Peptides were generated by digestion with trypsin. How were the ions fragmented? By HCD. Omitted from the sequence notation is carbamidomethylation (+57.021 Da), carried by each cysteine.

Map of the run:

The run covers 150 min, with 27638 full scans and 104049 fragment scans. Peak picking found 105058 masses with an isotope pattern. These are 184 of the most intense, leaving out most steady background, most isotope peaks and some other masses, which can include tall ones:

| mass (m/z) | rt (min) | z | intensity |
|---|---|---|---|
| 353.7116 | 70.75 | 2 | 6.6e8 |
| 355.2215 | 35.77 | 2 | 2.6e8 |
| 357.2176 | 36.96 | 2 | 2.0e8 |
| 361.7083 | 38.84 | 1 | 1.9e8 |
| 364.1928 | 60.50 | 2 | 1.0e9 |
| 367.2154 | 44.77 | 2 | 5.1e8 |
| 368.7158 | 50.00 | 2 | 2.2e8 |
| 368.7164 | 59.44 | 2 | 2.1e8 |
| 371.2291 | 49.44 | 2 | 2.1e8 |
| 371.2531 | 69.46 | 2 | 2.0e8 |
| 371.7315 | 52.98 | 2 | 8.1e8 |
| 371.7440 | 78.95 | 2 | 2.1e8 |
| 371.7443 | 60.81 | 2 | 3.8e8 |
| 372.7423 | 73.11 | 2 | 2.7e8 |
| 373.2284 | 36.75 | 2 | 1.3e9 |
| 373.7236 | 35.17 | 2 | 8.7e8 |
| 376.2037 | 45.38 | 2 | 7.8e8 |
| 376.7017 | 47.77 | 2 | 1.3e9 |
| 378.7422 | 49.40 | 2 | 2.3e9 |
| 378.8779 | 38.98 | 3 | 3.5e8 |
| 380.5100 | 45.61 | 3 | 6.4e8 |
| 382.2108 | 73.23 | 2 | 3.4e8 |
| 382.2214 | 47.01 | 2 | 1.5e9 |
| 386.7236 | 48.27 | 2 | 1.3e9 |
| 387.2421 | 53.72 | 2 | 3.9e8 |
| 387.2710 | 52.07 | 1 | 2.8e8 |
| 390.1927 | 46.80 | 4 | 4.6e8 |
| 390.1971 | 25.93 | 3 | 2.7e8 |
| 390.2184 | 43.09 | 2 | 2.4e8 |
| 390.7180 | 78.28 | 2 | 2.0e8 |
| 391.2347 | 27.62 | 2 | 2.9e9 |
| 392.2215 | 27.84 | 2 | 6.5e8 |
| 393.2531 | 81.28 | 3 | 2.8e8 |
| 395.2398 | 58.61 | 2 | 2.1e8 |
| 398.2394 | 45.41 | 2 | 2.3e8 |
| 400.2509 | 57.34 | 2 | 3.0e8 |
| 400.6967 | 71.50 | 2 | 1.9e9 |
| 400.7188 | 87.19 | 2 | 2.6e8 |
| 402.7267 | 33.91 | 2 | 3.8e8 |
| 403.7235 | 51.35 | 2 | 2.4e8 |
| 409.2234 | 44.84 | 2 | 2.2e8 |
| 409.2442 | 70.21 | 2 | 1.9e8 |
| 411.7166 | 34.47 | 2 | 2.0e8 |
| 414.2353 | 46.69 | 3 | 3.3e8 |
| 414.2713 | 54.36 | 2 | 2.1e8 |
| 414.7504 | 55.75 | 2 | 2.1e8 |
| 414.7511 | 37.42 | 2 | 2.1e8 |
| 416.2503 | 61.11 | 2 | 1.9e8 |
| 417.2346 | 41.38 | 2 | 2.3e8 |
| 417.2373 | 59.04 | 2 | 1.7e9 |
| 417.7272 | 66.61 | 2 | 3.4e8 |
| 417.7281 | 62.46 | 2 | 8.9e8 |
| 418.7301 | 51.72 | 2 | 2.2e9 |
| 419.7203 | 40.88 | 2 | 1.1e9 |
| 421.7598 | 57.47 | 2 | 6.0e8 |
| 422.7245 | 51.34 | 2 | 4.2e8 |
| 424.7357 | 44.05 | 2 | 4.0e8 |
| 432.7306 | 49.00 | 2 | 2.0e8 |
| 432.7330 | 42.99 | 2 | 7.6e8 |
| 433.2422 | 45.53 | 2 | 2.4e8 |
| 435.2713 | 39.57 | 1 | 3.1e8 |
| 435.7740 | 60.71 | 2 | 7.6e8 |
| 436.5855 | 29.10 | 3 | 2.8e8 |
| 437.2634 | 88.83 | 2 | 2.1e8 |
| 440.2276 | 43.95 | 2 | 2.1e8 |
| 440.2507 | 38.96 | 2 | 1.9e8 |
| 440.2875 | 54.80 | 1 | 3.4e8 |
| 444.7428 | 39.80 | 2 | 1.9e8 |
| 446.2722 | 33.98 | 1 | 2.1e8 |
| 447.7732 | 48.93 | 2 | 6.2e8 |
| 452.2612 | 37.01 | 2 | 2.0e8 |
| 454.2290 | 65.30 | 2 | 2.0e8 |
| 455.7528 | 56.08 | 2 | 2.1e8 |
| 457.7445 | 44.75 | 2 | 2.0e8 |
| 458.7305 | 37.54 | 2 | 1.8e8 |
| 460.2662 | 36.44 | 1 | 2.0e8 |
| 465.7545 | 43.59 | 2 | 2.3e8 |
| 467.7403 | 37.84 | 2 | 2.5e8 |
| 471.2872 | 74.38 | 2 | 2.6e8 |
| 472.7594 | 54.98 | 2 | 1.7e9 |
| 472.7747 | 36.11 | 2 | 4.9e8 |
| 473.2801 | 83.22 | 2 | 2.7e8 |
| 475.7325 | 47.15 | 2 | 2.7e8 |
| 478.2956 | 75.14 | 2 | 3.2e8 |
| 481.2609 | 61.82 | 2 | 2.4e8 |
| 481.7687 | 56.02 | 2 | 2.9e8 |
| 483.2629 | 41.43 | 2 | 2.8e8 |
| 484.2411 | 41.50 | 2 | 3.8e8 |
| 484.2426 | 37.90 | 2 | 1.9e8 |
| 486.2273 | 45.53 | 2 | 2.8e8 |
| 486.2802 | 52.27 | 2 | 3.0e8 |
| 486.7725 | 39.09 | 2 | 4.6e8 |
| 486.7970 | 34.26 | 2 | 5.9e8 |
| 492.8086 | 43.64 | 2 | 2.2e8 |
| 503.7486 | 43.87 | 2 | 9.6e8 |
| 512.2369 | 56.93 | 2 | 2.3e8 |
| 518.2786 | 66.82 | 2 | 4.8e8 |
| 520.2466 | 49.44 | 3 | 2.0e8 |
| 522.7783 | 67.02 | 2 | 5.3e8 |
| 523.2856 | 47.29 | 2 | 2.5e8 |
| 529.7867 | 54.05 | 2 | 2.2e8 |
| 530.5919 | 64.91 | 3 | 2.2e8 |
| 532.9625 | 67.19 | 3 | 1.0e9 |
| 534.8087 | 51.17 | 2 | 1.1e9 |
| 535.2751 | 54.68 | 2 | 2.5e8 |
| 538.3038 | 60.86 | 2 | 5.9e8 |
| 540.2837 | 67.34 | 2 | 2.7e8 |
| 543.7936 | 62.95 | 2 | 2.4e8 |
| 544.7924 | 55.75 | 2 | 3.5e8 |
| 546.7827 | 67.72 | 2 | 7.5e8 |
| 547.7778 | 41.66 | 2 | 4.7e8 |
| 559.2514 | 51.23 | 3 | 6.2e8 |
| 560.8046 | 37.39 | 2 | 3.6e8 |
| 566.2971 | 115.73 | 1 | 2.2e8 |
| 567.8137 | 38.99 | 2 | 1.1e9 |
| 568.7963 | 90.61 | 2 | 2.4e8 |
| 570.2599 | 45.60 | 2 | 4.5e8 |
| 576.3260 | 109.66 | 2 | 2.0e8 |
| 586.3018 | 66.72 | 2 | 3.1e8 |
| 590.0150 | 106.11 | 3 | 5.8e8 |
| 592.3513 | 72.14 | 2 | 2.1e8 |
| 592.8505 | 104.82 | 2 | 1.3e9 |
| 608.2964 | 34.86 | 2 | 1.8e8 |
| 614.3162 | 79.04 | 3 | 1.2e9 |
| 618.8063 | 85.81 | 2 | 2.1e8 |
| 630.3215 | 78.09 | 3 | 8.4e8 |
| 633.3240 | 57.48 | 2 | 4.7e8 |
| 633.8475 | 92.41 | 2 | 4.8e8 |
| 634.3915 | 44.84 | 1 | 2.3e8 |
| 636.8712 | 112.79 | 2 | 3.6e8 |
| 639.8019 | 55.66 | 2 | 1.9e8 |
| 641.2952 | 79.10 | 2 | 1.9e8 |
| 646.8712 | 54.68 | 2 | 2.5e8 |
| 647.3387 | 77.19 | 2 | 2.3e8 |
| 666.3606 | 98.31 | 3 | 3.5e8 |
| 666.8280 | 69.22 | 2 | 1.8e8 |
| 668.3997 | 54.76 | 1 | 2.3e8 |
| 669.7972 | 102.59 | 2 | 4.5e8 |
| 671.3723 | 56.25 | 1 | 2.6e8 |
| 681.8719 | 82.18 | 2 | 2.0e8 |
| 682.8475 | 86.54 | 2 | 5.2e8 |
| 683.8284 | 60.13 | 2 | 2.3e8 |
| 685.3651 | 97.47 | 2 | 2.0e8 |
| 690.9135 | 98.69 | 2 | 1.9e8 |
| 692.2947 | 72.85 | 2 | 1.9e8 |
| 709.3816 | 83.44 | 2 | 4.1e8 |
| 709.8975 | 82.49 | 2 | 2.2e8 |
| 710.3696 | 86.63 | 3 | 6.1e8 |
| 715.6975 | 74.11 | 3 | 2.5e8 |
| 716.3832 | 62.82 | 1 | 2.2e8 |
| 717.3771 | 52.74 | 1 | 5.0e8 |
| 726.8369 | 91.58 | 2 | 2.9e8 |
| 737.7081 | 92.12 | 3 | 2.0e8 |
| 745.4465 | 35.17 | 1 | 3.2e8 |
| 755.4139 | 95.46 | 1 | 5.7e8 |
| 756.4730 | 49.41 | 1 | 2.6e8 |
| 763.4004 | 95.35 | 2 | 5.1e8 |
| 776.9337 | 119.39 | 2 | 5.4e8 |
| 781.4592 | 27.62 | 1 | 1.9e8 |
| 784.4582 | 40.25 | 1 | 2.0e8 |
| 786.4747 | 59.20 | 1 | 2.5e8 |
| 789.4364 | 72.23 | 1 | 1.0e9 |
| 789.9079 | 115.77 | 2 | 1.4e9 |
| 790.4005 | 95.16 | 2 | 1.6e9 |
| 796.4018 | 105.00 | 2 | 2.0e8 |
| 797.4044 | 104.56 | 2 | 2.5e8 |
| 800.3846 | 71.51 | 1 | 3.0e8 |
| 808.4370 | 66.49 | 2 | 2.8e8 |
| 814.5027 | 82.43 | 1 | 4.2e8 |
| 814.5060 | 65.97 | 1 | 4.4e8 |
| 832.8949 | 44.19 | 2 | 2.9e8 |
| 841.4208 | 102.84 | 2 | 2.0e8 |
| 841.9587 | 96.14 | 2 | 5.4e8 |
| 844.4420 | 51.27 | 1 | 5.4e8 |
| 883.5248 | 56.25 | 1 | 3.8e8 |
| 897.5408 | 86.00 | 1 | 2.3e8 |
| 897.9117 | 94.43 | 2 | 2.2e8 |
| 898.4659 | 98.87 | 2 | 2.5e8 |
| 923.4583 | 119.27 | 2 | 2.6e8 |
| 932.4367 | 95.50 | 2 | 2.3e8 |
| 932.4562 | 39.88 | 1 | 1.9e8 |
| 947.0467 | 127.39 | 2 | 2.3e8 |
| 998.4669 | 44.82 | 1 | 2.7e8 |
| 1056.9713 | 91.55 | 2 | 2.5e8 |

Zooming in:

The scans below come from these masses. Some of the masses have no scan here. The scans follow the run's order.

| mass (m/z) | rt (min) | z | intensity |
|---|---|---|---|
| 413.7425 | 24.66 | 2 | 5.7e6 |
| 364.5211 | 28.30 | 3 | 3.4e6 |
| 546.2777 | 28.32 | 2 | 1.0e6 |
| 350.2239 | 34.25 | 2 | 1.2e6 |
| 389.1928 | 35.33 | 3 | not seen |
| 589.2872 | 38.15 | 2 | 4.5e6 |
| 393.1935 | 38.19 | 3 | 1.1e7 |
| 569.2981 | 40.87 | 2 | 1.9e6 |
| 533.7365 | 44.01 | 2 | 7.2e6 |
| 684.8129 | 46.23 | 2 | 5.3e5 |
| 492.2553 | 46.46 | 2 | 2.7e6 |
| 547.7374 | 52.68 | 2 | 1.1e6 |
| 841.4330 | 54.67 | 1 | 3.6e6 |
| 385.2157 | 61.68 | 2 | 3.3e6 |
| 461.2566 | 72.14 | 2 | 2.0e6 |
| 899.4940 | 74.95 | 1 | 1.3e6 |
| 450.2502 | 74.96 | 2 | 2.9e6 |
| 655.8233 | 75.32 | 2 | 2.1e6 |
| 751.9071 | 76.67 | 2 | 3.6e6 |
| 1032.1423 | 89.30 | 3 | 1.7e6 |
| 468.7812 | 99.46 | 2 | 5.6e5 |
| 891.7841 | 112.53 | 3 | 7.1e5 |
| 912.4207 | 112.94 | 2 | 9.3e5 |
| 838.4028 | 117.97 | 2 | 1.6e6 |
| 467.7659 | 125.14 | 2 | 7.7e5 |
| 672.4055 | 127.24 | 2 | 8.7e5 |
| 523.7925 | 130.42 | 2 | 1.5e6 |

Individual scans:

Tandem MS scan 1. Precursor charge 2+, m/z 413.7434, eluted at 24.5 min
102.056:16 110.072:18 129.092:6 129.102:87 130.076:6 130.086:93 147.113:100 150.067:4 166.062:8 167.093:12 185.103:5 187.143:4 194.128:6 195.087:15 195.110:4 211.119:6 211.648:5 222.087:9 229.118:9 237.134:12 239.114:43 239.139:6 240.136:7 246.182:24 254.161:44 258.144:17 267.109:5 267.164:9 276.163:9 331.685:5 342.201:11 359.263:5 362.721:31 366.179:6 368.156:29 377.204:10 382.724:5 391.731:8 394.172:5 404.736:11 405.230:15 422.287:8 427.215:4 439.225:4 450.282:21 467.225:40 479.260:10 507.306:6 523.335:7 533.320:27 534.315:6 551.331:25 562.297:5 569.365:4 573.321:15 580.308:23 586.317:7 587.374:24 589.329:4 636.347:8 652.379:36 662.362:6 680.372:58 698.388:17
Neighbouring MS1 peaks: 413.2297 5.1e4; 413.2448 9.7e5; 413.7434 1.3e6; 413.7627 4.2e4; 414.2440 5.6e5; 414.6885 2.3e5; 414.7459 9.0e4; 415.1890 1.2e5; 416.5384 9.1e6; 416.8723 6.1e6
Ions assigned: {"147.11": "y1", "246.18": "y2", "359.26": "y3", "587.37": "y5", "362.72": "y6^2+", "239.11": "b2", "368.16": "b3", "467.23": "b4", "580.31": "b5", "129.10": "y1-H2O", "130.09": "y1-NH3", "569.37": "y5-H2O", "562.30": "b5-H2O", "211.12": "a2", "404.74": "p-NH3^2+", "229.12": "int EV", "267.11": "int HE", "342.20": "int EVI", "366.18": "int HEV", "479.26": "int HEVI", "102.06": "Imm-E", "110.07": "Imm-H"}
Peptide: THEVIVK via the M+1 peak, probable

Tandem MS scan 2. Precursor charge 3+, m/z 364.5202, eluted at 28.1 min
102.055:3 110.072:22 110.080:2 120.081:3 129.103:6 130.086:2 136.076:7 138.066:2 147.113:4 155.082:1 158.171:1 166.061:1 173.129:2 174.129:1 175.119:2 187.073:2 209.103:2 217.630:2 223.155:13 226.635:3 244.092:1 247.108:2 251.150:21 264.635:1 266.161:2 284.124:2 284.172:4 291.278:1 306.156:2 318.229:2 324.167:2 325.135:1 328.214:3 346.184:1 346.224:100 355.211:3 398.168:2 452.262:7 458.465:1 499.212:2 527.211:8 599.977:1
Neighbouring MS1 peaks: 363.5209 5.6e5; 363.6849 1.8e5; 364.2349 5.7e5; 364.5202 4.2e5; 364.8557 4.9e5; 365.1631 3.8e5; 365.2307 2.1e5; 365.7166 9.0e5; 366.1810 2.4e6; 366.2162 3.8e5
Ions assigned: {"147.11": "y1", "284.17": "y2", "355.21": "y3", "452.26": "y4", "226.64": "y4^2+", "155.08": "b2", "284.12": "b3", "398.17": "b5", "527.21": "b6", "129.10": "y1-H2O", "130.09": "y1-NH3", "266.16": "y2-H2O", "499.21": "a6", "244.09": "int GEG", "306.16": "int PAH", "102.06": "Imm-E", "110.07": "Imm-H"}
Peptide: PGEGGELPAHK, secure

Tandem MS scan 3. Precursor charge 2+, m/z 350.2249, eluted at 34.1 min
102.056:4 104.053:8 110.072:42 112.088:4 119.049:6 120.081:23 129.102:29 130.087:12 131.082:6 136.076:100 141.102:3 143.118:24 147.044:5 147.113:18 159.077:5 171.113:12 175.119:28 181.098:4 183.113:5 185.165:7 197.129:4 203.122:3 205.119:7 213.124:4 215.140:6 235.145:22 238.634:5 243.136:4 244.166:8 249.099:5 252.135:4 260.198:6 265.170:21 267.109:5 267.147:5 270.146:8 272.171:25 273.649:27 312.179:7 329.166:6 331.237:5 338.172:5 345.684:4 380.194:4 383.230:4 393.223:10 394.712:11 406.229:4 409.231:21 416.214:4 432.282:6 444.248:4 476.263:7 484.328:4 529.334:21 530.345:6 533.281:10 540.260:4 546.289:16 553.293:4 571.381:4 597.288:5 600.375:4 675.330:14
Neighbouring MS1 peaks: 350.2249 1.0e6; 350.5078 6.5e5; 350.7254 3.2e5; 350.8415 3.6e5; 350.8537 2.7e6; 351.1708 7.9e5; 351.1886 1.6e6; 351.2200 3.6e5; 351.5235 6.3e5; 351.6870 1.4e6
Ions assigned: {"147.11": "y1", "260.20": "y2", "331.24": "y3", "432.28": "y4", "529.33": "y5", "265.17": "y5^2+", "600.38": "y6", "171.11": "b2", "129.10": "y1-H2O", "130.09": "y1-NH3", "143.12": "a2"}
Peptide: VAPTALK, secure

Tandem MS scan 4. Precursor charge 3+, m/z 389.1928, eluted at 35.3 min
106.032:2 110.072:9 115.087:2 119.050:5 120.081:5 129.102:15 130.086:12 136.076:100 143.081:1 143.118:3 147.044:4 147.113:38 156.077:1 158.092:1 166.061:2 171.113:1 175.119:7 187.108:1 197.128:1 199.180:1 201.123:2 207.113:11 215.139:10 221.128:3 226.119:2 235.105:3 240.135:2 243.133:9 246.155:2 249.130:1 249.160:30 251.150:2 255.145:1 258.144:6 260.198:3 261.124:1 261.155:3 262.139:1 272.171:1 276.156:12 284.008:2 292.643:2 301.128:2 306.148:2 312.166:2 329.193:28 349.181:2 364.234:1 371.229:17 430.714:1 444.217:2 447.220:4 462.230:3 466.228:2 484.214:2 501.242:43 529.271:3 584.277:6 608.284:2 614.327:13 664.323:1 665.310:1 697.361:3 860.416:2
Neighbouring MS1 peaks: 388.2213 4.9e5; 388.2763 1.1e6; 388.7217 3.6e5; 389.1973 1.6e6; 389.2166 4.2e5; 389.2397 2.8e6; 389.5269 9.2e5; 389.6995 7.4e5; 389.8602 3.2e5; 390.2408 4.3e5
Ions assigned: {"147.11": "y1", "261.16": "y2", "447.22": "y4", "584.28": "y5", "292.64": "y5^2+", "697.36": "y6", "349.18": "y6^2+", "860.42": "y7", "430.71": "y7^2+", "466.23": "y8^2+", "235.11": "b2", "306.15": "b3", "129.10": "y1-H2O", "130.09": "y1-NH3", "207.11": "a2", "115.09": "int AA-CO", "143.08": "int AA", "251.15": "int LH", "110.07": "Imm-H", "136.08": "Imm-Y"}
Peptide: YAAYLHGENK, secure

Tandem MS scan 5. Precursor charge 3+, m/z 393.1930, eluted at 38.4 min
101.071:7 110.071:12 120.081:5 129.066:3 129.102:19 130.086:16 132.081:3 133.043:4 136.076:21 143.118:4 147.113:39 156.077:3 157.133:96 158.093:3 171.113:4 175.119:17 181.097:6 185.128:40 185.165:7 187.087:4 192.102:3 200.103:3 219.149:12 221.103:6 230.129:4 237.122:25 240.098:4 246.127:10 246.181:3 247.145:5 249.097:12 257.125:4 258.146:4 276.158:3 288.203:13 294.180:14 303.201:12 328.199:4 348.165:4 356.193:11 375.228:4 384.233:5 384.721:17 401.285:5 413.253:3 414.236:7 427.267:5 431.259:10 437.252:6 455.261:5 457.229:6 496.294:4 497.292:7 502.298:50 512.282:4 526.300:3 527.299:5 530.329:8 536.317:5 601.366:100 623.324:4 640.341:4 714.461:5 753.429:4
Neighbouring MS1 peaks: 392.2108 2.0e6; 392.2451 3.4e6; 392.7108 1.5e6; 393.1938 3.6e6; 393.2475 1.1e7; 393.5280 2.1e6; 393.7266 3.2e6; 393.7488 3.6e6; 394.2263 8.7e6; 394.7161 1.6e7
Ions assigned: {"147.11": "y1", "276.16": "y2", "375.23": "y3", "512.28": "y4", "640.34": "y5", "753.43": "y6", "457.23": "y7^2+", "129.10": "y1-H2O", "130.09": "y1-NH3", "258.15": "y2-H2O", "623.32": "y5-NH3", "237.12": "a2", "101.07": "Imm-Q", "110.07": "Imm-H", "133.04": "Imm-C(cam)", "136.08": "Imm-Y"}
Peptide: TYCLQHVEK, secure

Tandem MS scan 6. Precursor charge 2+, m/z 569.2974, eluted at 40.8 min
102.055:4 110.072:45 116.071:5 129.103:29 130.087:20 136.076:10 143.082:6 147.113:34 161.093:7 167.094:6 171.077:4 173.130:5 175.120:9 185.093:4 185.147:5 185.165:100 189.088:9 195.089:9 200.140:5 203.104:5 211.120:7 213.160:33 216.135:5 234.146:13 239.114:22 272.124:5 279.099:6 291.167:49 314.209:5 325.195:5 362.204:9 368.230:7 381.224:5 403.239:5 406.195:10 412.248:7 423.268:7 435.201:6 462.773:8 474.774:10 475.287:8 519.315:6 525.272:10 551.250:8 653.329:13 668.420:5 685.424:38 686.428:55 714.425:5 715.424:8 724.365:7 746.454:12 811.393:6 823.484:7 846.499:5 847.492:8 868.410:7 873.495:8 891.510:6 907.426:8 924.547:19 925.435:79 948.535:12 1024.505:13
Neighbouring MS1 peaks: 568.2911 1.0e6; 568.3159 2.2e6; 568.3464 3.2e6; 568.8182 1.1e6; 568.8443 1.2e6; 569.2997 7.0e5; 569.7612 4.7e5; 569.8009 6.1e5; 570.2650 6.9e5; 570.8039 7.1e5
Ions assigned: {"147.11": "y1", "234.15": "y2", "291.17": "y3", "362.20": "y4", "525.27": "y5", "653.33": "y7", "724.37": "y8", "811.39": "y9", "406.20": "y9^2+", "868.41": "y10", "925.44": "y11", "1024.51": "y12", "213.16": "b2", "129.10": "y1-H2O", "130.09": "y1-NH3", "216.14": "y2-H2O", "907.43": "y11-H2O", "185.17": "a2", "136.08": "Imm-Y"}
Peptide: IVGGSAGAYAGSK, secure

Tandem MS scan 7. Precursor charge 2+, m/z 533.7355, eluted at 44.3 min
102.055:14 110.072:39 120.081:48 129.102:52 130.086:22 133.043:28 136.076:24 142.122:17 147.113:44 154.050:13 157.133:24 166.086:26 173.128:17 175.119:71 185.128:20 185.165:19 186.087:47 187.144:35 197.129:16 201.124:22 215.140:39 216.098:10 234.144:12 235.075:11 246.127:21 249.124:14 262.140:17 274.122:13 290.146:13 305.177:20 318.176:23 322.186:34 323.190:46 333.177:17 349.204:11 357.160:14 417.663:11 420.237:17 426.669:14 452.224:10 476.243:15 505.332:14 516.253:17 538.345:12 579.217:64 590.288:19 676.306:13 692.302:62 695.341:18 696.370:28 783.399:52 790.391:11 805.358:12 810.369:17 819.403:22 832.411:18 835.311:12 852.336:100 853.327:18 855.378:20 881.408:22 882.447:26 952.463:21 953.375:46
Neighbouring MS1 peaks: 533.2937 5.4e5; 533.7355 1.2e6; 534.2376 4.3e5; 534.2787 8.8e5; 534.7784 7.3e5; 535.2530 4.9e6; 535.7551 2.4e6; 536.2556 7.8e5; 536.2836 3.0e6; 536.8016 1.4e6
Ions assigned: {"175.12": "y1", "290.15": "y2", "579.22": "y4", "692.30": "y5", "852.34": "y6", "426.67": "y6^2+", "953.38": "y7", "215.14": "b2", "835.31": "y6-NH3", "417.66": "y6-H2O^2+", "197.13": "b2-H2O", "357.16": "b3-H2O", "187.14": "a2", "102.06": "Imm-E", "133.04": "Imm-C(cam)"}
Peptide: LTCLCEDR, secure

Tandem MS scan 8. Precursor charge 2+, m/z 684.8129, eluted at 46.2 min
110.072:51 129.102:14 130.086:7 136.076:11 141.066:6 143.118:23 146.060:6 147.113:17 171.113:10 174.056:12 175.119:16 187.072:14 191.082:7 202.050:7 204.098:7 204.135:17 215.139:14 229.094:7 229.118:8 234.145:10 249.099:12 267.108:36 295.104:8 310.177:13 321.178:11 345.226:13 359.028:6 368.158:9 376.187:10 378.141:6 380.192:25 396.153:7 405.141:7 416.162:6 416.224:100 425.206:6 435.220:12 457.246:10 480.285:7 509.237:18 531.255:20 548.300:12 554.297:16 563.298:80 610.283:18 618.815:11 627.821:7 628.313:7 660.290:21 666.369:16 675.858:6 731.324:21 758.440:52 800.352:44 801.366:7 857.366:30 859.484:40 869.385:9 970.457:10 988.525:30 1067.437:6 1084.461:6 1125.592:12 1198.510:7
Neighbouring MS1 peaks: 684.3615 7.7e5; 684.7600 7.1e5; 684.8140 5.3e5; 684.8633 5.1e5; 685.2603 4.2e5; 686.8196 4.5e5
Ions assigned: {"147.11": "y1", "204.14": "y2", "480.29": "y4", "869.39": "y7", "1084.46": "y9", "1198.51": "y10", "171.11": "b2", "129.10": "y1-H2O", "130.09": "y1-NH3", "1067.44": "y9-NH3", "143.12": "a2", "136.08": "Imm-Y"}
Peptide: AVNNTDNCYLGK, probable
Probably mixed in: IEHETPLLNSSK (2+, m/z 684.36): y2 234.15, y3 321.18, b3 380.19, y4 435.22, b4 509.24, b5 610.28, y7 758.44, y8 859.48, y10 1125.59

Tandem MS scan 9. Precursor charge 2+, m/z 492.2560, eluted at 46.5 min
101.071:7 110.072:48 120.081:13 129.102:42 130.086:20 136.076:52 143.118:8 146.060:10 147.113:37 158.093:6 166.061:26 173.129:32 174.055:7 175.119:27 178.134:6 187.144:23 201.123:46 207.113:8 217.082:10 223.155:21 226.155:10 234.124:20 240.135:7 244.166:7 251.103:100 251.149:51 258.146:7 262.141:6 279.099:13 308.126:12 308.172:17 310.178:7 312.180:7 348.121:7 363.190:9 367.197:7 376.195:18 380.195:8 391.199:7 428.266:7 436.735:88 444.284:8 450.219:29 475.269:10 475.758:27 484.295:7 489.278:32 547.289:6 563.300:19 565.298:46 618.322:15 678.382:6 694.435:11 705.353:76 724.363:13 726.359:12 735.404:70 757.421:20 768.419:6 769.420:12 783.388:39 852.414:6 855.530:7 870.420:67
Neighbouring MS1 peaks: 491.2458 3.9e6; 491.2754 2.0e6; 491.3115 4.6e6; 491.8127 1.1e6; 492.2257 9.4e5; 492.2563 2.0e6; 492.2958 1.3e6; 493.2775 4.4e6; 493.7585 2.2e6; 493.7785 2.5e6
Ions assigned: {"147.11": "y1", "262.14": "y2", "363.19": "y3", "450.22": "y4", "563.30": "y5", "726.36": "y6", "783.39": "y7", "870.42": "y8", "201.12": "b2", "258.15": "b3", "129.10": "y1-H2O", "130.09": "y1-NH3", "852.41": "y8-H2O", "240.14": "b3-H2O", "173.13": "a2", "308.13": "int SGY", "136.08": "Imm-Y"}
Peptide: ISGYISTDK, secure

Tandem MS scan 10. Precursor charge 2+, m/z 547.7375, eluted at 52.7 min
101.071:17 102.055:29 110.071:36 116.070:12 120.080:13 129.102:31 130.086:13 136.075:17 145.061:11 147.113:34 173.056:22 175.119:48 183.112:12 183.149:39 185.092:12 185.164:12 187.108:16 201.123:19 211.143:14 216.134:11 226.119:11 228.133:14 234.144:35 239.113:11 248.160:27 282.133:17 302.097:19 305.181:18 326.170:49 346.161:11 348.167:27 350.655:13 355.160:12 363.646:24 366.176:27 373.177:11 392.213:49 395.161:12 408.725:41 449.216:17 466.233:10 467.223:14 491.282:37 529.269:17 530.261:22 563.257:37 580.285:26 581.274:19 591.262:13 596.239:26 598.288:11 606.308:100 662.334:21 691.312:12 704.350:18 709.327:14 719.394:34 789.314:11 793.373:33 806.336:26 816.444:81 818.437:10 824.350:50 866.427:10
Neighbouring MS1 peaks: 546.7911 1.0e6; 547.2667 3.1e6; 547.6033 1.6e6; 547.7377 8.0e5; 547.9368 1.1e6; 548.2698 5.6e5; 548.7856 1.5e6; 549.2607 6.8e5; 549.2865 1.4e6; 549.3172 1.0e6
Ions assigned: {"147.11": "y1", "248.16": "y2", "662.33": "y6", "793.37": "y7", "173.06": "b2", "302.10": "b3", "129.10": "y1-H2O", "130.09": "y1-NH3", "145.06": "a2", "102.06": "Imm-E"}
Peptide: DGEMDDAITK, probable

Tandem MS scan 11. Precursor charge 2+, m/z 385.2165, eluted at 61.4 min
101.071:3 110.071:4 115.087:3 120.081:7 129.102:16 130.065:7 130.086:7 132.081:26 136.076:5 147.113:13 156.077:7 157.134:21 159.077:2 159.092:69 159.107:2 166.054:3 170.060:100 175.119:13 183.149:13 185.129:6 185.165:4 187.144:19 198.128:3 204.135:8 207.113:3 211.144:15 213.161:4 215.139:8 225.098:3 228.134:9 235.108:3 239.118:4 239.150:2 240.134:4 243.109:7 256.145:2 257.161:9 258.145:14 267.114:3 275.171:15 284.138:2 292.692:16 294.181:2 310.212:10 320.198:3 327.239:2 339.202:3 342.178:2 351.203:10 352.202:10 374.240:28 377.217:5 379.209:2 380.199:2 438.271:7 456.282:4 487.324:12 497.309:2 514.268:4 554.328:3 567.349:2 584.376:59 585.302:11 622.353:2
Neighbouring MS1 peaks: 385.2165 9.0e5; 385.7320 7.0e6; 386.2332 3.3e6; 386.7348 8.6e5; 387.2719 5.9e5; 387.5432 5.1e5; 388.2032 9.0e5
Ions assigned: {"147.11": "y1", "204.14": "y2", "351.20": "y3", "514.27": "y4", "585.30": "y5", "185.13": "b2", "129.10": "y1-H2O", "130.09": "y1-NH3", "157.13": "a2", "120.08": "Imm-F", "136.08": "Imm-Y"}
Peptide: ALAYFGK, probable

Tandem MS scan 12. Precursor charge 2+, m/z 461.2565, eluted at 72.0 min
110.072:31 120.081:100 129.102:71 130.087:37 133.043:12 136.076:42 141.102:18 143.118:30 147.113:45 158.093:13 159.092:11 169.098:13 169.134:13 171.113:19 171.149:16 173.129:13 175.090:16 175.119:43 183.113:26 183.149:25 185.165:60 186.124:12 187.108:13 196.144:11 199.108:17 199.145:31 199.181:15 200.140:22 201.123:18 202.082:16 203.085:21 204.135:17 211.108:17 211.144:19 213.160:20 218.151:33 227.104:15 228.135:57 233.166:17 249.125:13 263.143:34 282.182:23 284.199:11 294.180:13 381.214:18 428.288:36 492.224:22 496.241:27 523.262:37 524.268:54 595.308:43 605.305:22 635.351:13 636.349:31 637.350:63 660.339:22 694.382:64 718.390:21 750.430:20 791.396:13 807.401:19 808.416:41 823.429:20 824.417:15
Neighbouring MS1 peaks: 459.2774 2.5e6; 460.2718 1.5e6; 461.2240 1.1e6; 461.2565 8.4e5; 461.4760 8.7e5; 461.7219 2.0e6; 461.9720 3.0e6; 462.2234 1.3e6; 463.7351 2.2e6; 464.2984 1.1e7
Ions assigned: {"147.11": "y1", "294.18": "y2", "381.21": "y3", "496.24": "y4", "595.31": "y5", "694.38": "y6", "808.42": "y7", "228.14": "b2", "129.10": "y1-H2O", "130.09": "y1-NH3", "791.40": "y7-NH3", "211.11": "b2-NH3", "524.27": "b5-NH3", "200.14": "a2", "120.08": "Imm-F"}
Peptide: LNVVDSFK, secure

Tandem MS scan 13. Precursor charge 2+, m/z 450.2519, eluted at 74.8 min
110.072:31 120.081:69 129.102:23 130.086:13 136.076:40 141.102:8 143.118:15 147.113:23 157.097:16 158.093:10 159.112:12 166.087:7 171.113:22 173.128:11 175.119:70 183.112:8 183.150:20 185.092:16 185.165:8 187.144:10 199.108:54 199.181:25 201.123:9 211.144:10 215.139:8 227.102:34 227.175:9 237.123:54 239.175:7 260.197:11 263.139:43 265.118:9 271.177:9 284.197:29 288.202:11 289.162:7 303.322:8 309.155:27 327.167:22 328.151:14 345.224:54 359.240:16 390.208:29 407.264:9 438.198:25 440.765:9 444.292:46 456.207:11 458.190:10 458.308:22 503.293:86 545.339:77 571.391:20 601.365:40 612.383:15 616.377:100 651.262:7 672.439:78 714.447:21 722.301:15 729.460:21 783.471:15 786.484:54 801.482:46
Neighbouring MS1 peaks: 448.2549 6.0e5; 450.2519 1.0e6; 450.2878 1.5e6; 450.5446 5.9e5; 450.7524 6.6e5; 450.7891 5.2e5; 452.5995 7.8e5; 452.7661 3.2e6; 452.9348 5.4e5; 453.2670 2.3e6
Ions assigned: {"175.12": "y1", "288.20": "y2", "345.22": "y3", "444.29": "y4", "545.34": "y5", "456.21": "b5", "158.09": "y1-NH3", "271.18": "y2-NH3", "438.20": "b5-H2O"}
Peptide: (-17.03)-QGSVTVGLR, secure

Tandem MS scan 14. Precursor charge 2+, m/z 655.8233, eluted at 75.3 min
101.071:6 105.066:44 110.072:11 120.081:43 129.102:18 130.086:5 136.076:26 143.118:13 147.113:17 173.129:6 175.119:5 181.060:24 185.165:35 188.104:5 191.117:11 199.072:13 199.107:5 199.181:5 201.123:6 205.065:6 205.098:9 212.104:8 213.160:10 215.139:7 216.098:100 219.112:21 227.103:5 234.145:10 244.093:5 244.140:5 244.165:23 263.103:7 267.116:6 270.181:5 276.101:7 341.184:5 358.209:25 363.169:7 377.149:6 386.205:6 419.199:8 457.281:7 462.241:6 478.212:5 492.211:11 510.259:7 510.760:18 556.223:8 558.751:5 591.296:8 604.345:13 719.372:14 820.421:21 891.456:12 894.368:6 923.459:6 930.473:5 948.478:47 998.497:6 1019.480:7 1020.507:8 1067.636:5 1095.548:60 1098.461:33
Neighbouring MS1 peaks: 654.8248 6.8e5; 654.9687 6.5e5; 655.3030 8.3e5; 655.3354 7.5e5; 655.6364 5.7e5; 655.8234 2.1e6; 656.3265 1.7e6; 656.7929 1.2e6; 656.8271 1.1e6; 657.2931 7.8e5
Ions assigned: {"147.11": "y1", "244.17": "y2", "358.21": "y3", "457.28": "y4", "604.35": "y5", "719.37": "y6", "820.42": "y7", "891.46": "y8", "948.48": "y9", "1095.55": "y10", "216.10": "b2", "363.17": "b3", "129.10": "y1-H2O", "130.09": "y1-NH3", "341.18": "y3-NH3", "930.47": "y9-H2O", "199.07": "b2-NH3", "188.10": "a2", "205.10": "int FG", "212.10": "int NP", "263.10": "int DF", "101.07": "Imm-Q", "120.08": "Imm-F"}
Peptide: SQFGATDFVNPK, secure

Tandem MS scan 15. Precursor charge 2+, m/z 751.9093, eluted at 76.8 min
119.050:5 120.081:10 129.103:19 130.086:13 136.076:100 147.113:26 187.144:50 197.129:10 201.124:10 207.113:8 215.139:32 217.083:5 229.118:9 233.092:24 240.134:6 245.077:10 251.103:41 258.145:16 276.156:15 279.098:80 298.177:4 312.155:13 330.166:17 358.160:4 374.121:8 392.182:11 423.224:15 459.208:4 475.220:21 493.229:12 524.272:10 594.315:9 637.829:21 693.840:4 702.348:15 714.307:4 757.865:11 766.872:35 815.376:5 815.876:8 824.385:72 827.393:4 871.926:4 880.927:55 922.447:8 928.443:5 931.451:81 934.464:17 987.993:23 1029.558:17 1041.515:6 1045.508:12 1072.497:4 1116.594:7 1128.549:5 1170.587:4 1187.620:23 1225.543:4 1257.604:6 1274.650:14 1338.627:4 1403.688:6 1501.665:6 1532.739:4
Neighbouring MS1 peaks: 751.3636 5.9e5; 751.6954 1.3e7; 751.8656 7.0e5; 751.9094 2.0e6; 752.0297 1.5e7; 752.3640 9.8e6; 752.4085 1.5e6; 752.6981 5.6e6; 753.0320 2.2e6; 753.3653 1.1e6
Ions assigned: {"147.11": "y1", "1029.56": "y11", "1116.59": "y12", "1187.62": "y13", "594.32": "y13^2+", "215.14": "b2", "129.10": "y1-H2O", "130.09": "y1-NH3", "258.15": "y3-NH3", "1170.59": "y13-NH3", "197.13": "b2-H2O", "298.18": "b3-H2O", "187.14": "a2"}
Peptide: TLTASPDGTLIASAGK, favoured

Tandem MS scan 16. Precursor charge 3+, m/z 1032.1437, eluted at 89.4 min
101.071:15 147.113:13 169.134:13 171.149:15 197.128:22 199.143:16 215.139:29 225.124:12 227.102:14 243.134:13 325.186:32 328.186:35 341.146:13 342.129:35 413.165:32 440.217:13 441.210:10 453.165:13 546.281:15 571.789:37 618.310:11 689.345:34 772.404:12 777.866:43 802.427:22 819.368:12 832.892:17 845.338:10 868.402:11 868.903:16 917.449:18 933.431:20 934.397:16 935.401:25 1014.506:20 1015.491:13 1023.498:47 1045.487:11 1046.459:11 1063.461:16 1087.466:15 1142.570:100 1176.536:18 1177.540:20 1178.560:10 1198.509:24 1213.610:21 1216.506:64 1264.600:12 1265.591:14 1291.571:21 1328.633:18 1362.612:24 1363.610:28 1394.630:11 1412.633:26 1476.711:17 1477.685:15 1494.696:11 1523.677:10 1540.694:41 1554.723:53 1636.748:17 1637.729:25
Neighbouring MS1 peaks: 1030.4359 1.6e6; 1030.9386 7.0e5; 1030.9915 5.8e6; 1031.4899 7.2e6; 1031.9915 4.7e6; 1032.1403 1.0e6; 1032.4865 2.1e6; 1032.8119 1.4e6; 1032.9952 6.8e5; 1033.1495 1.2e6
Ions assigned: {"147.11": "y1", "618.31": "y5", "689.35": "y6", "802.43": "y7", "917.45": "y8", "1142.57": "y10", "571.79": "y10^2+", "1213.61": "y11", "1328.63": "y12", "1554.72": "y14", "777.87": "y14^2+", "243.13": "b2", "1087.47": "b10", "1216.51": "b11", "1412.63": "b13", "1540.69": "b14", "1637.73": "b15", "819.37": "b15^2+", "832.89": "y15-H2O^2+", "225.12": "b2-H2O", "1198.51": "b11-H2O", "1394.63": "b13-H2O", "1523.68": "b14-NH3", "215.14": "a2", "169.13": "int PV-CO", "197.13": "int PV", "227.10": "int EP", "325.19": "int PVQ", "341.15": "int PQD", "342.13": "int PED", "413.17": "int PEDA", "101.07": "Imm-Q"}
Peptide: ELESAAYDHAEPVQPEDAPQDIANDELK, secure

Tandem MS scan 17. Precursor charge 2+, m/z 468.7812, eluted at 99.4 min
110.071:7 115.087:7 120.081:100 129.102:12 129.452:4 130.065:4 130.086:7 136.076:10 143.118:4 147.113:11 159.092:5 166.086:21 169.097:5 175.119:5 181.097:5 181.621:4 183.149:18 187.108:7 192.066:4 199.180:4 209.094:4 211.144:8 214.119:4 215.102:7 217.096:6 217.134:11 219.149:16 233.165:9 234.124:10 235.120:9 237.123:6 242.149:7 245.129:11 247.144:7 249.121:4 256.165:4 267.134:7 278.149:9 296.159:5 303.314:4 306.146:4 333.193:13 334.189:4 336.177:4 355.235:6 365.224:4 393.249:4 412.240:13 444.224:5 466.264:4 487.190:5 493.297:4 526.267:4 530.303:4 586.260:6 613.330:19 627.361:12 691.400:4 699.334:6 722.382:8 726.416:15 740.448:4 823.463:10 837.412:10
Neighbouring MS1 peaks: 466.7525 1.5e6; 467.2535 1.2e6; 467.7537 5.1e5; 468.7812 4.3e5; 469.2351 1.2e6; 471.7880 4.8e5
Ions assigned: {"147.11": "y1", "365.22": "y3", "466.26": "y4", "613.33": "y5", "726.42": "y6", "823.46": "y7", "412.24": "y7^2+", "211.14": "b2", "129.10": "y1-H2O", "130.09": "y1-NH3", "183.15": "a2", "120.08": "Imm-F"}
Peptide: IPLFTFAK, secure

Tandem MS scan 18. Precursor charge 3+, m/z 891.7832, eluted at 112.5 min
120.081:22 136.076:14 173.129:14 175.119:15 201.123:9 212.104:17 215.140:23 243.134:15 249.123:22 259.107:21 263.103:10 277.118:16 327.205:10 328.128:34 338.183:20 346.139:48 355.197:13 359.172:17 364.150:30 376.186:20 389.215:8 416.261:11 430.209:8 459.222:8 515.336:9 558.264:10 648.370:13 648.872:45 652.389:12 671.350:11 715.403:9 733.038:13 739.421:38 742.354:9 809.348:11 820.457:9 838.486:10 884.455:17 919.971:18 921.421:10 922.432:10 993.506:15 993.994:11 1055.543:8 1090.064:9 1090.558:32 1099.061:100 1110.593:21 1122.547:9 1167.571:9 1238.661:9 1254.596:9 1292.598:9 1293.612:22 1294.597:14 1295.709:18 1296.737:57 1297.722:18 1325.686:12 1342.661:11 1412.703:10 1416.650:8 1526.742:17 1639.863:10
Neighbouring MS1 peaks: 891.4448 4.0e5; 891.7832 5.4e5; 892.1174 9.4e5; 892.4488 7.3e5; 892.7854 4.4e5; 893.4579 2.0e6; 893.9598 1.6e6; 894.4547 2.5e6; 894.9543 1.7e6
Ions assigned: {"175.12": "y1", "416.26": "y3", "515.34": "y4", "652.39": "y5", "739.42": "y6", "838.49": "y7", "1110.59": "y10", "1238.66": "y11", "1325.69": "y12", "1412.70": "y13", "1526.74": "y14", "1639.86": "y15", "884.46": "y16^2+", "919.97": "y17^2+", "993.51": "y18^2+", "1099.06": "y20^2+", "277.12": "b2", "364.15": "b3", "1090.06": "y20-H2O^2+", "1090.56": "y20-NH3^2+", "259.11": "b2-H2O", "346.14": "b3-H2O", "459.22": "b4-H2O", "249.12": "a2", "173.13": "int SI-CO", "201.12": "int SI", "212.10": "int PN", "359.17": "int PNF", "430.21": "int PNFA", "558.26": "int PNFAQ", "671.35": "int PNFAQL", "120.08": "Imm-F"}
Peptide: EFSIPNFAQLNSSQSNAVSHVLQR, secure

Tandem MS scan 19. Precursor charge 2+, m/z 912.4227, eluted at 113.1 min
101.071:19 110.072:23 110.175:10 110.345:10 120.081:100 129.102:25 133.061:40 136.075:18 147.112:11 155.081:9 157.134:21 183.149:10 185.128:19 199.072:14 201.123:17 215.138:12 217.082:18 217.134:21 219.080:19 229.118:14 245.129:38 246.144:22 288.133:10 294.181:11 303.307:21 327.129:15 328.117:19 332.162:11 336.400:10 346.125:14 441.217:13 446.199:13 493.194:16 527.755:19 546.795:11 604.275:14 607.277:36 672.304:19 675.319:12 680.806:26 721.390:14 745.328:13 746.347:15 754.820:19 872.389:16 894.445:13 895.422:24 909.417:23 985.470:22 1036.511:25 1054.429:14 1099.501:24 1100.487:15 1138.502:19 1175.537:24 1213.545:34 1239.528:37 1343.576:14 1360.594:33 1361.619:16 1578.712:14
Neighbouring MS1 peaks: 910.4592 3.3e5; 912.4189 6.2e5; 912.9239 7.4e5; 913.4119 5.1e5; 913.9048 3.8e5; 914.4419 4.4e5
Ions assigned: {"133.06": "y1", "246.14": "y2", "217.08": "b2", "346.13": "b3", "493.19": "b4", "872.39": "b7", "985.47": "b8", "1099.50": "b9", "1213.55": "b10", "607.28": "b10^2+", "1360.59": "b11", "680.81": "b11^2+", "1578.71": "b13", "229.12": "y2-NH3", "199.07": "b2-H2O", "328.12": "b3-H2O", "1343.58": "b11-NH3", "672.30": "b11-NH3^2+", "745.33": "b12-H2O^2+", "157.13": "int AI-CO", "185.13": "int AI", "219.08": "int M(+15.99)A", "332.16": "int M(+15.99)AI", "110.07": "Imm-H", "120.08": "Imm-F"}
Peptide: DTEFIEHLNNFM(+15.99)AIN, secure

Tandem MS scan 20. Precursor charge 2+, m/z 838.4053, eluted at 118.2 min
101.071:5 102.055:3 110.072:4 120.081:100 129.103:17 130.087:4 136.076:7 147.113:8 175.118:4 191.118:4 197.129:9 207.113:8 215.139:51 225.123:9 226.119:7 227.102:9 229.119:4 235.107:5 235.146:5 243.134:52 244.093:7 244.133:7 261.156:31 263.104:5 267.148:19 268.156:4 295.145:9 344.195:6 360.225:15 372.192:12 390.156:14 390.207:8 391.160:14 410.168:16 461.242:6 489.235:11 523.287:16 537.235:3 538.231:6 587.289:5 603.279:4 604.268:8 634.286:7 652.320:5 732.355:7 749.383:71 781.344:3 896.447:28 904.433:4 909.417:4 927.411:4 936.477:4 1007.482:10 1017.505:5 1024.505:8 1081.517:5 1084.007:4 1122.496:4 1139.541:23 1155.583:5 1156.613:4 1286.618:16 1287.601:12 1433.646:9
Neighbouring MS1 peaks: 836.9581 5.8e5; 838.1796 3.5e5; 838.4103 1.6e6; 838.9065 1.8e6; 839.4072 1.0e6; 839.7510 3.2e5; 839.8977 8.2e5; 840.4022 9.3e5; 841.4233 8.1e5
Ions assigned: {"147.11": "y1", "261.16": "y2", "360.23": "y3", "523.29": "y4", "652.32": "y5", "749.38": "y6", "896.45": "y7", "1024.51": "y8", "1139.54": "y9", "1286.62": "y10", "1433.65": "y11", "243.13": "b2", "390.21": "b3", "927.41": "b7", "129.10": "y1-H2O", "130.09": "y1-NH3", "244.13": "y2-NH3", "732.36": "y6-NH3", "1007.48": "y8-NH3", "1122.50": "y9-NH3", "225.12": "b2-H2O", "372.19": "b3-H2O", "634.29": "b5-H2O", "909.42": "b7-H2O", "102.06": "a1", "215.14": "a2", "227.10": "int PE", "235.11": "int FD-CO", "244.09": "int DQ", "263.10": "int FD", "267.15": "int FF-CO", "295.15": "int FF", "391.16": "int FDQ", "410.17": "int FFD", "489.24": "int PEYV", "537.24": "int FPEY", "538.23": "int FFDQ", "603.28": "int PEYVN", "101.07": "Imm-Q", "120.08": "Imm-F", "136.08": "Imm-Y"}
Peptide: ELFFDQFPEYVNK, secure

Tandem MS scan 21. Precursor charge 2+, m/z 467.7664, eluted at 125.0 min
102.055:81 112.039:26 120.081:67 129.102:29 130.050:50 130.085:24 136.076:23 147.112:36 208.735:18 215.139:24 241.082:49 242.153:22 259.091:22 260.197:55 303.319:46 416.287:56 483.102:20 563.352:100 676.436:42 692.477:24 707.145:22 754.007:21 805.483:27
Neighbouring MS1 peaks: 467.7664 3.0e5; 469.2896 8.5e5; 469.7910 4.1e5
Ions assigned: {"147.11": "y1", "260.20": "y2", "416.29": "y4", "563.35": "y5", "676.44": "y6", "805.48": "y7", "130.05": "b1", "259.09": "b2", "129.10": "y1-H2O", "130.09": "y1-NH3", "241.08": "b2-H2O", "102.06": "a1", "120.08": "Imm-F"}
Peptide: (+42.01)-SELFGVLK, secure

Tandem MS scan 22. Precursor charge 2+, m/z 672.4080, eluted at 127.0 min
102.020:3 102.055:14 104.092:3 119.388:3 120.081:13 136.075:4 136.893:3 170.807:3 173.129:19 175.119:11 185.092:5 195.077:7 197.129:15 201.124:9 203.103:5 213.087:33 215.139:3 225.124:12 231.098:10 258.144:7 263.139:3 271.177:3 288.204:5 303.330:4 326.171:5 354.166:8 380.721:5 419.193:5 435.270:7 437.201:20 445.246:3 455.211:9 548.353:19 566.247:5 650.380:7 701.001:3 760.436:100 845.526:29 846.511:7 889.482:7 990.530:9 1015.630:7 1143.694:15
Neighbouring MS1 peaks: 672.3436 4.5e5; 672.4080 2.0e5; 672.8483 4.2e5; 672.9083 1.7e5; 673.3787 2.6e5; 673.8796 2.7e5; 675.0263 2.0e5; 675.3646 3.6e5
Ions assigned: {"175.12": "y1", "288.20": "y2", "435.27": "y3", "845.53": "y7", "1015.63": "y9", "1143.69": "y11", "201.12": "b2", "258.14": "b3", "271.18": "y2-NH3", "173.13": "a2", "120.08": "Imm-F"}
Peptide: TVGAGLPIISFLR, secure

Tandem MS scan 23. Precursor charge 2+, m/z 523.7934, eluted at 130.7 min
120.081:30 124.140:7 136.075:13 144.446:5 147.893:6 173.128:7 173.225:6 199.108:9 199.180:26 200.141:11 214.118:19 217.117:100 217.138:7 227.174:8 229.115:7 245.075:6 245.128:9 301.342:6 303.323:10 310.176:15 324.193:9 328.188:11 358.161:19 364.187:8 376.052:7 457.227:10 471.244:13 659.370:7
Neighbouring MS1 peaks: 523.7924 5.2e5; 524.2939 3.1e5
Ions assigned: no ion series assigned
Peptide: no reliable match

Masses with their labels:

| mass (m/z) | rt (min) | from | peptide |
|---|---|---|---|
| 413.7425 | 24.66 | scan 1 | THEVIVK via the M+1 peak |
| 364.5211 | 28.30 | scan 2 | PGEGGELPAHK |
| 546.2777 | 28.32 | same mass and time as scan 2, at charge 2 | PGEGGELPAHK |
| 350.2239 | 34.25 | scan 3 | VAPTALK |
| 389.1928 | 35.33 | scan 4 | YAAYLHGENK |
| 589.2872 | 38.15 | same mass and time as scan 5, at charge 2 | TYCLQHVEK |
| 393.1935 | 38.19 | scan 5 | TYCLQHVEK |
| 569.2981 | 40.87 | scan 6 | IVGGSAGAYAGSK |
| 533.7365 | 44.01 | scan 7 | LTCLCEDR |
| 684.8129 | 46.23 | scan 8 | AVNNTDNCYLGK |
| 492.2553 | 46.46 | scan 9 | ISGYISTDK |
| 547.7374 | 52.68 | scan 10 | DGEMDDAITK |
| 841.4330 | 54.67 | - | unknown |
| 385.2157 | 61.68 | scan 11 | ALAYFGK |
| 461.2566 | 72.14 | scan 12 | LNVVDSFK |
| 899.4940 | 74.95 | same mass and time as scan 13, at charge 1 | (-17.03)-QGSVTVGLR |
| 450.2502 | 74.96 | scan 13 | (-17.03)-QGSVTVGLR |
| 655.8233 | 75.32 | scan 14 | SQFGATDFVNPK |
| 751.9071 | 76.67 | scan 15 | TLTASPDGTLIASAGK (uncertain) |
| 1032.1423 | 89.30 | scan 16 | ELESAAYDHAEPVQPEDAPQDIANDELK |
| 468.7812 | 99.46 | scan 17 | IPLFTFAK |
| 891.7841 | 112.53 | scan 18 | EFSIPNFAQLNSSQSNAVSHVLQR |
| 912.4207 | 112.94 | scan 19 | DTEFIEHLNNFM(+15.99)AIN |
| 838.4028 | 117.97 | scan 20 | ELFFDQFPEYVNK |
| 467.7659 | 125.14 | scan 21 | (+42.01)-SELFGVLK |
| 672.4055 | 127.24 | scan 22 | TVGAGLPIISFLR |
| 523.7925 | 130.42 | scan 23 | unknown |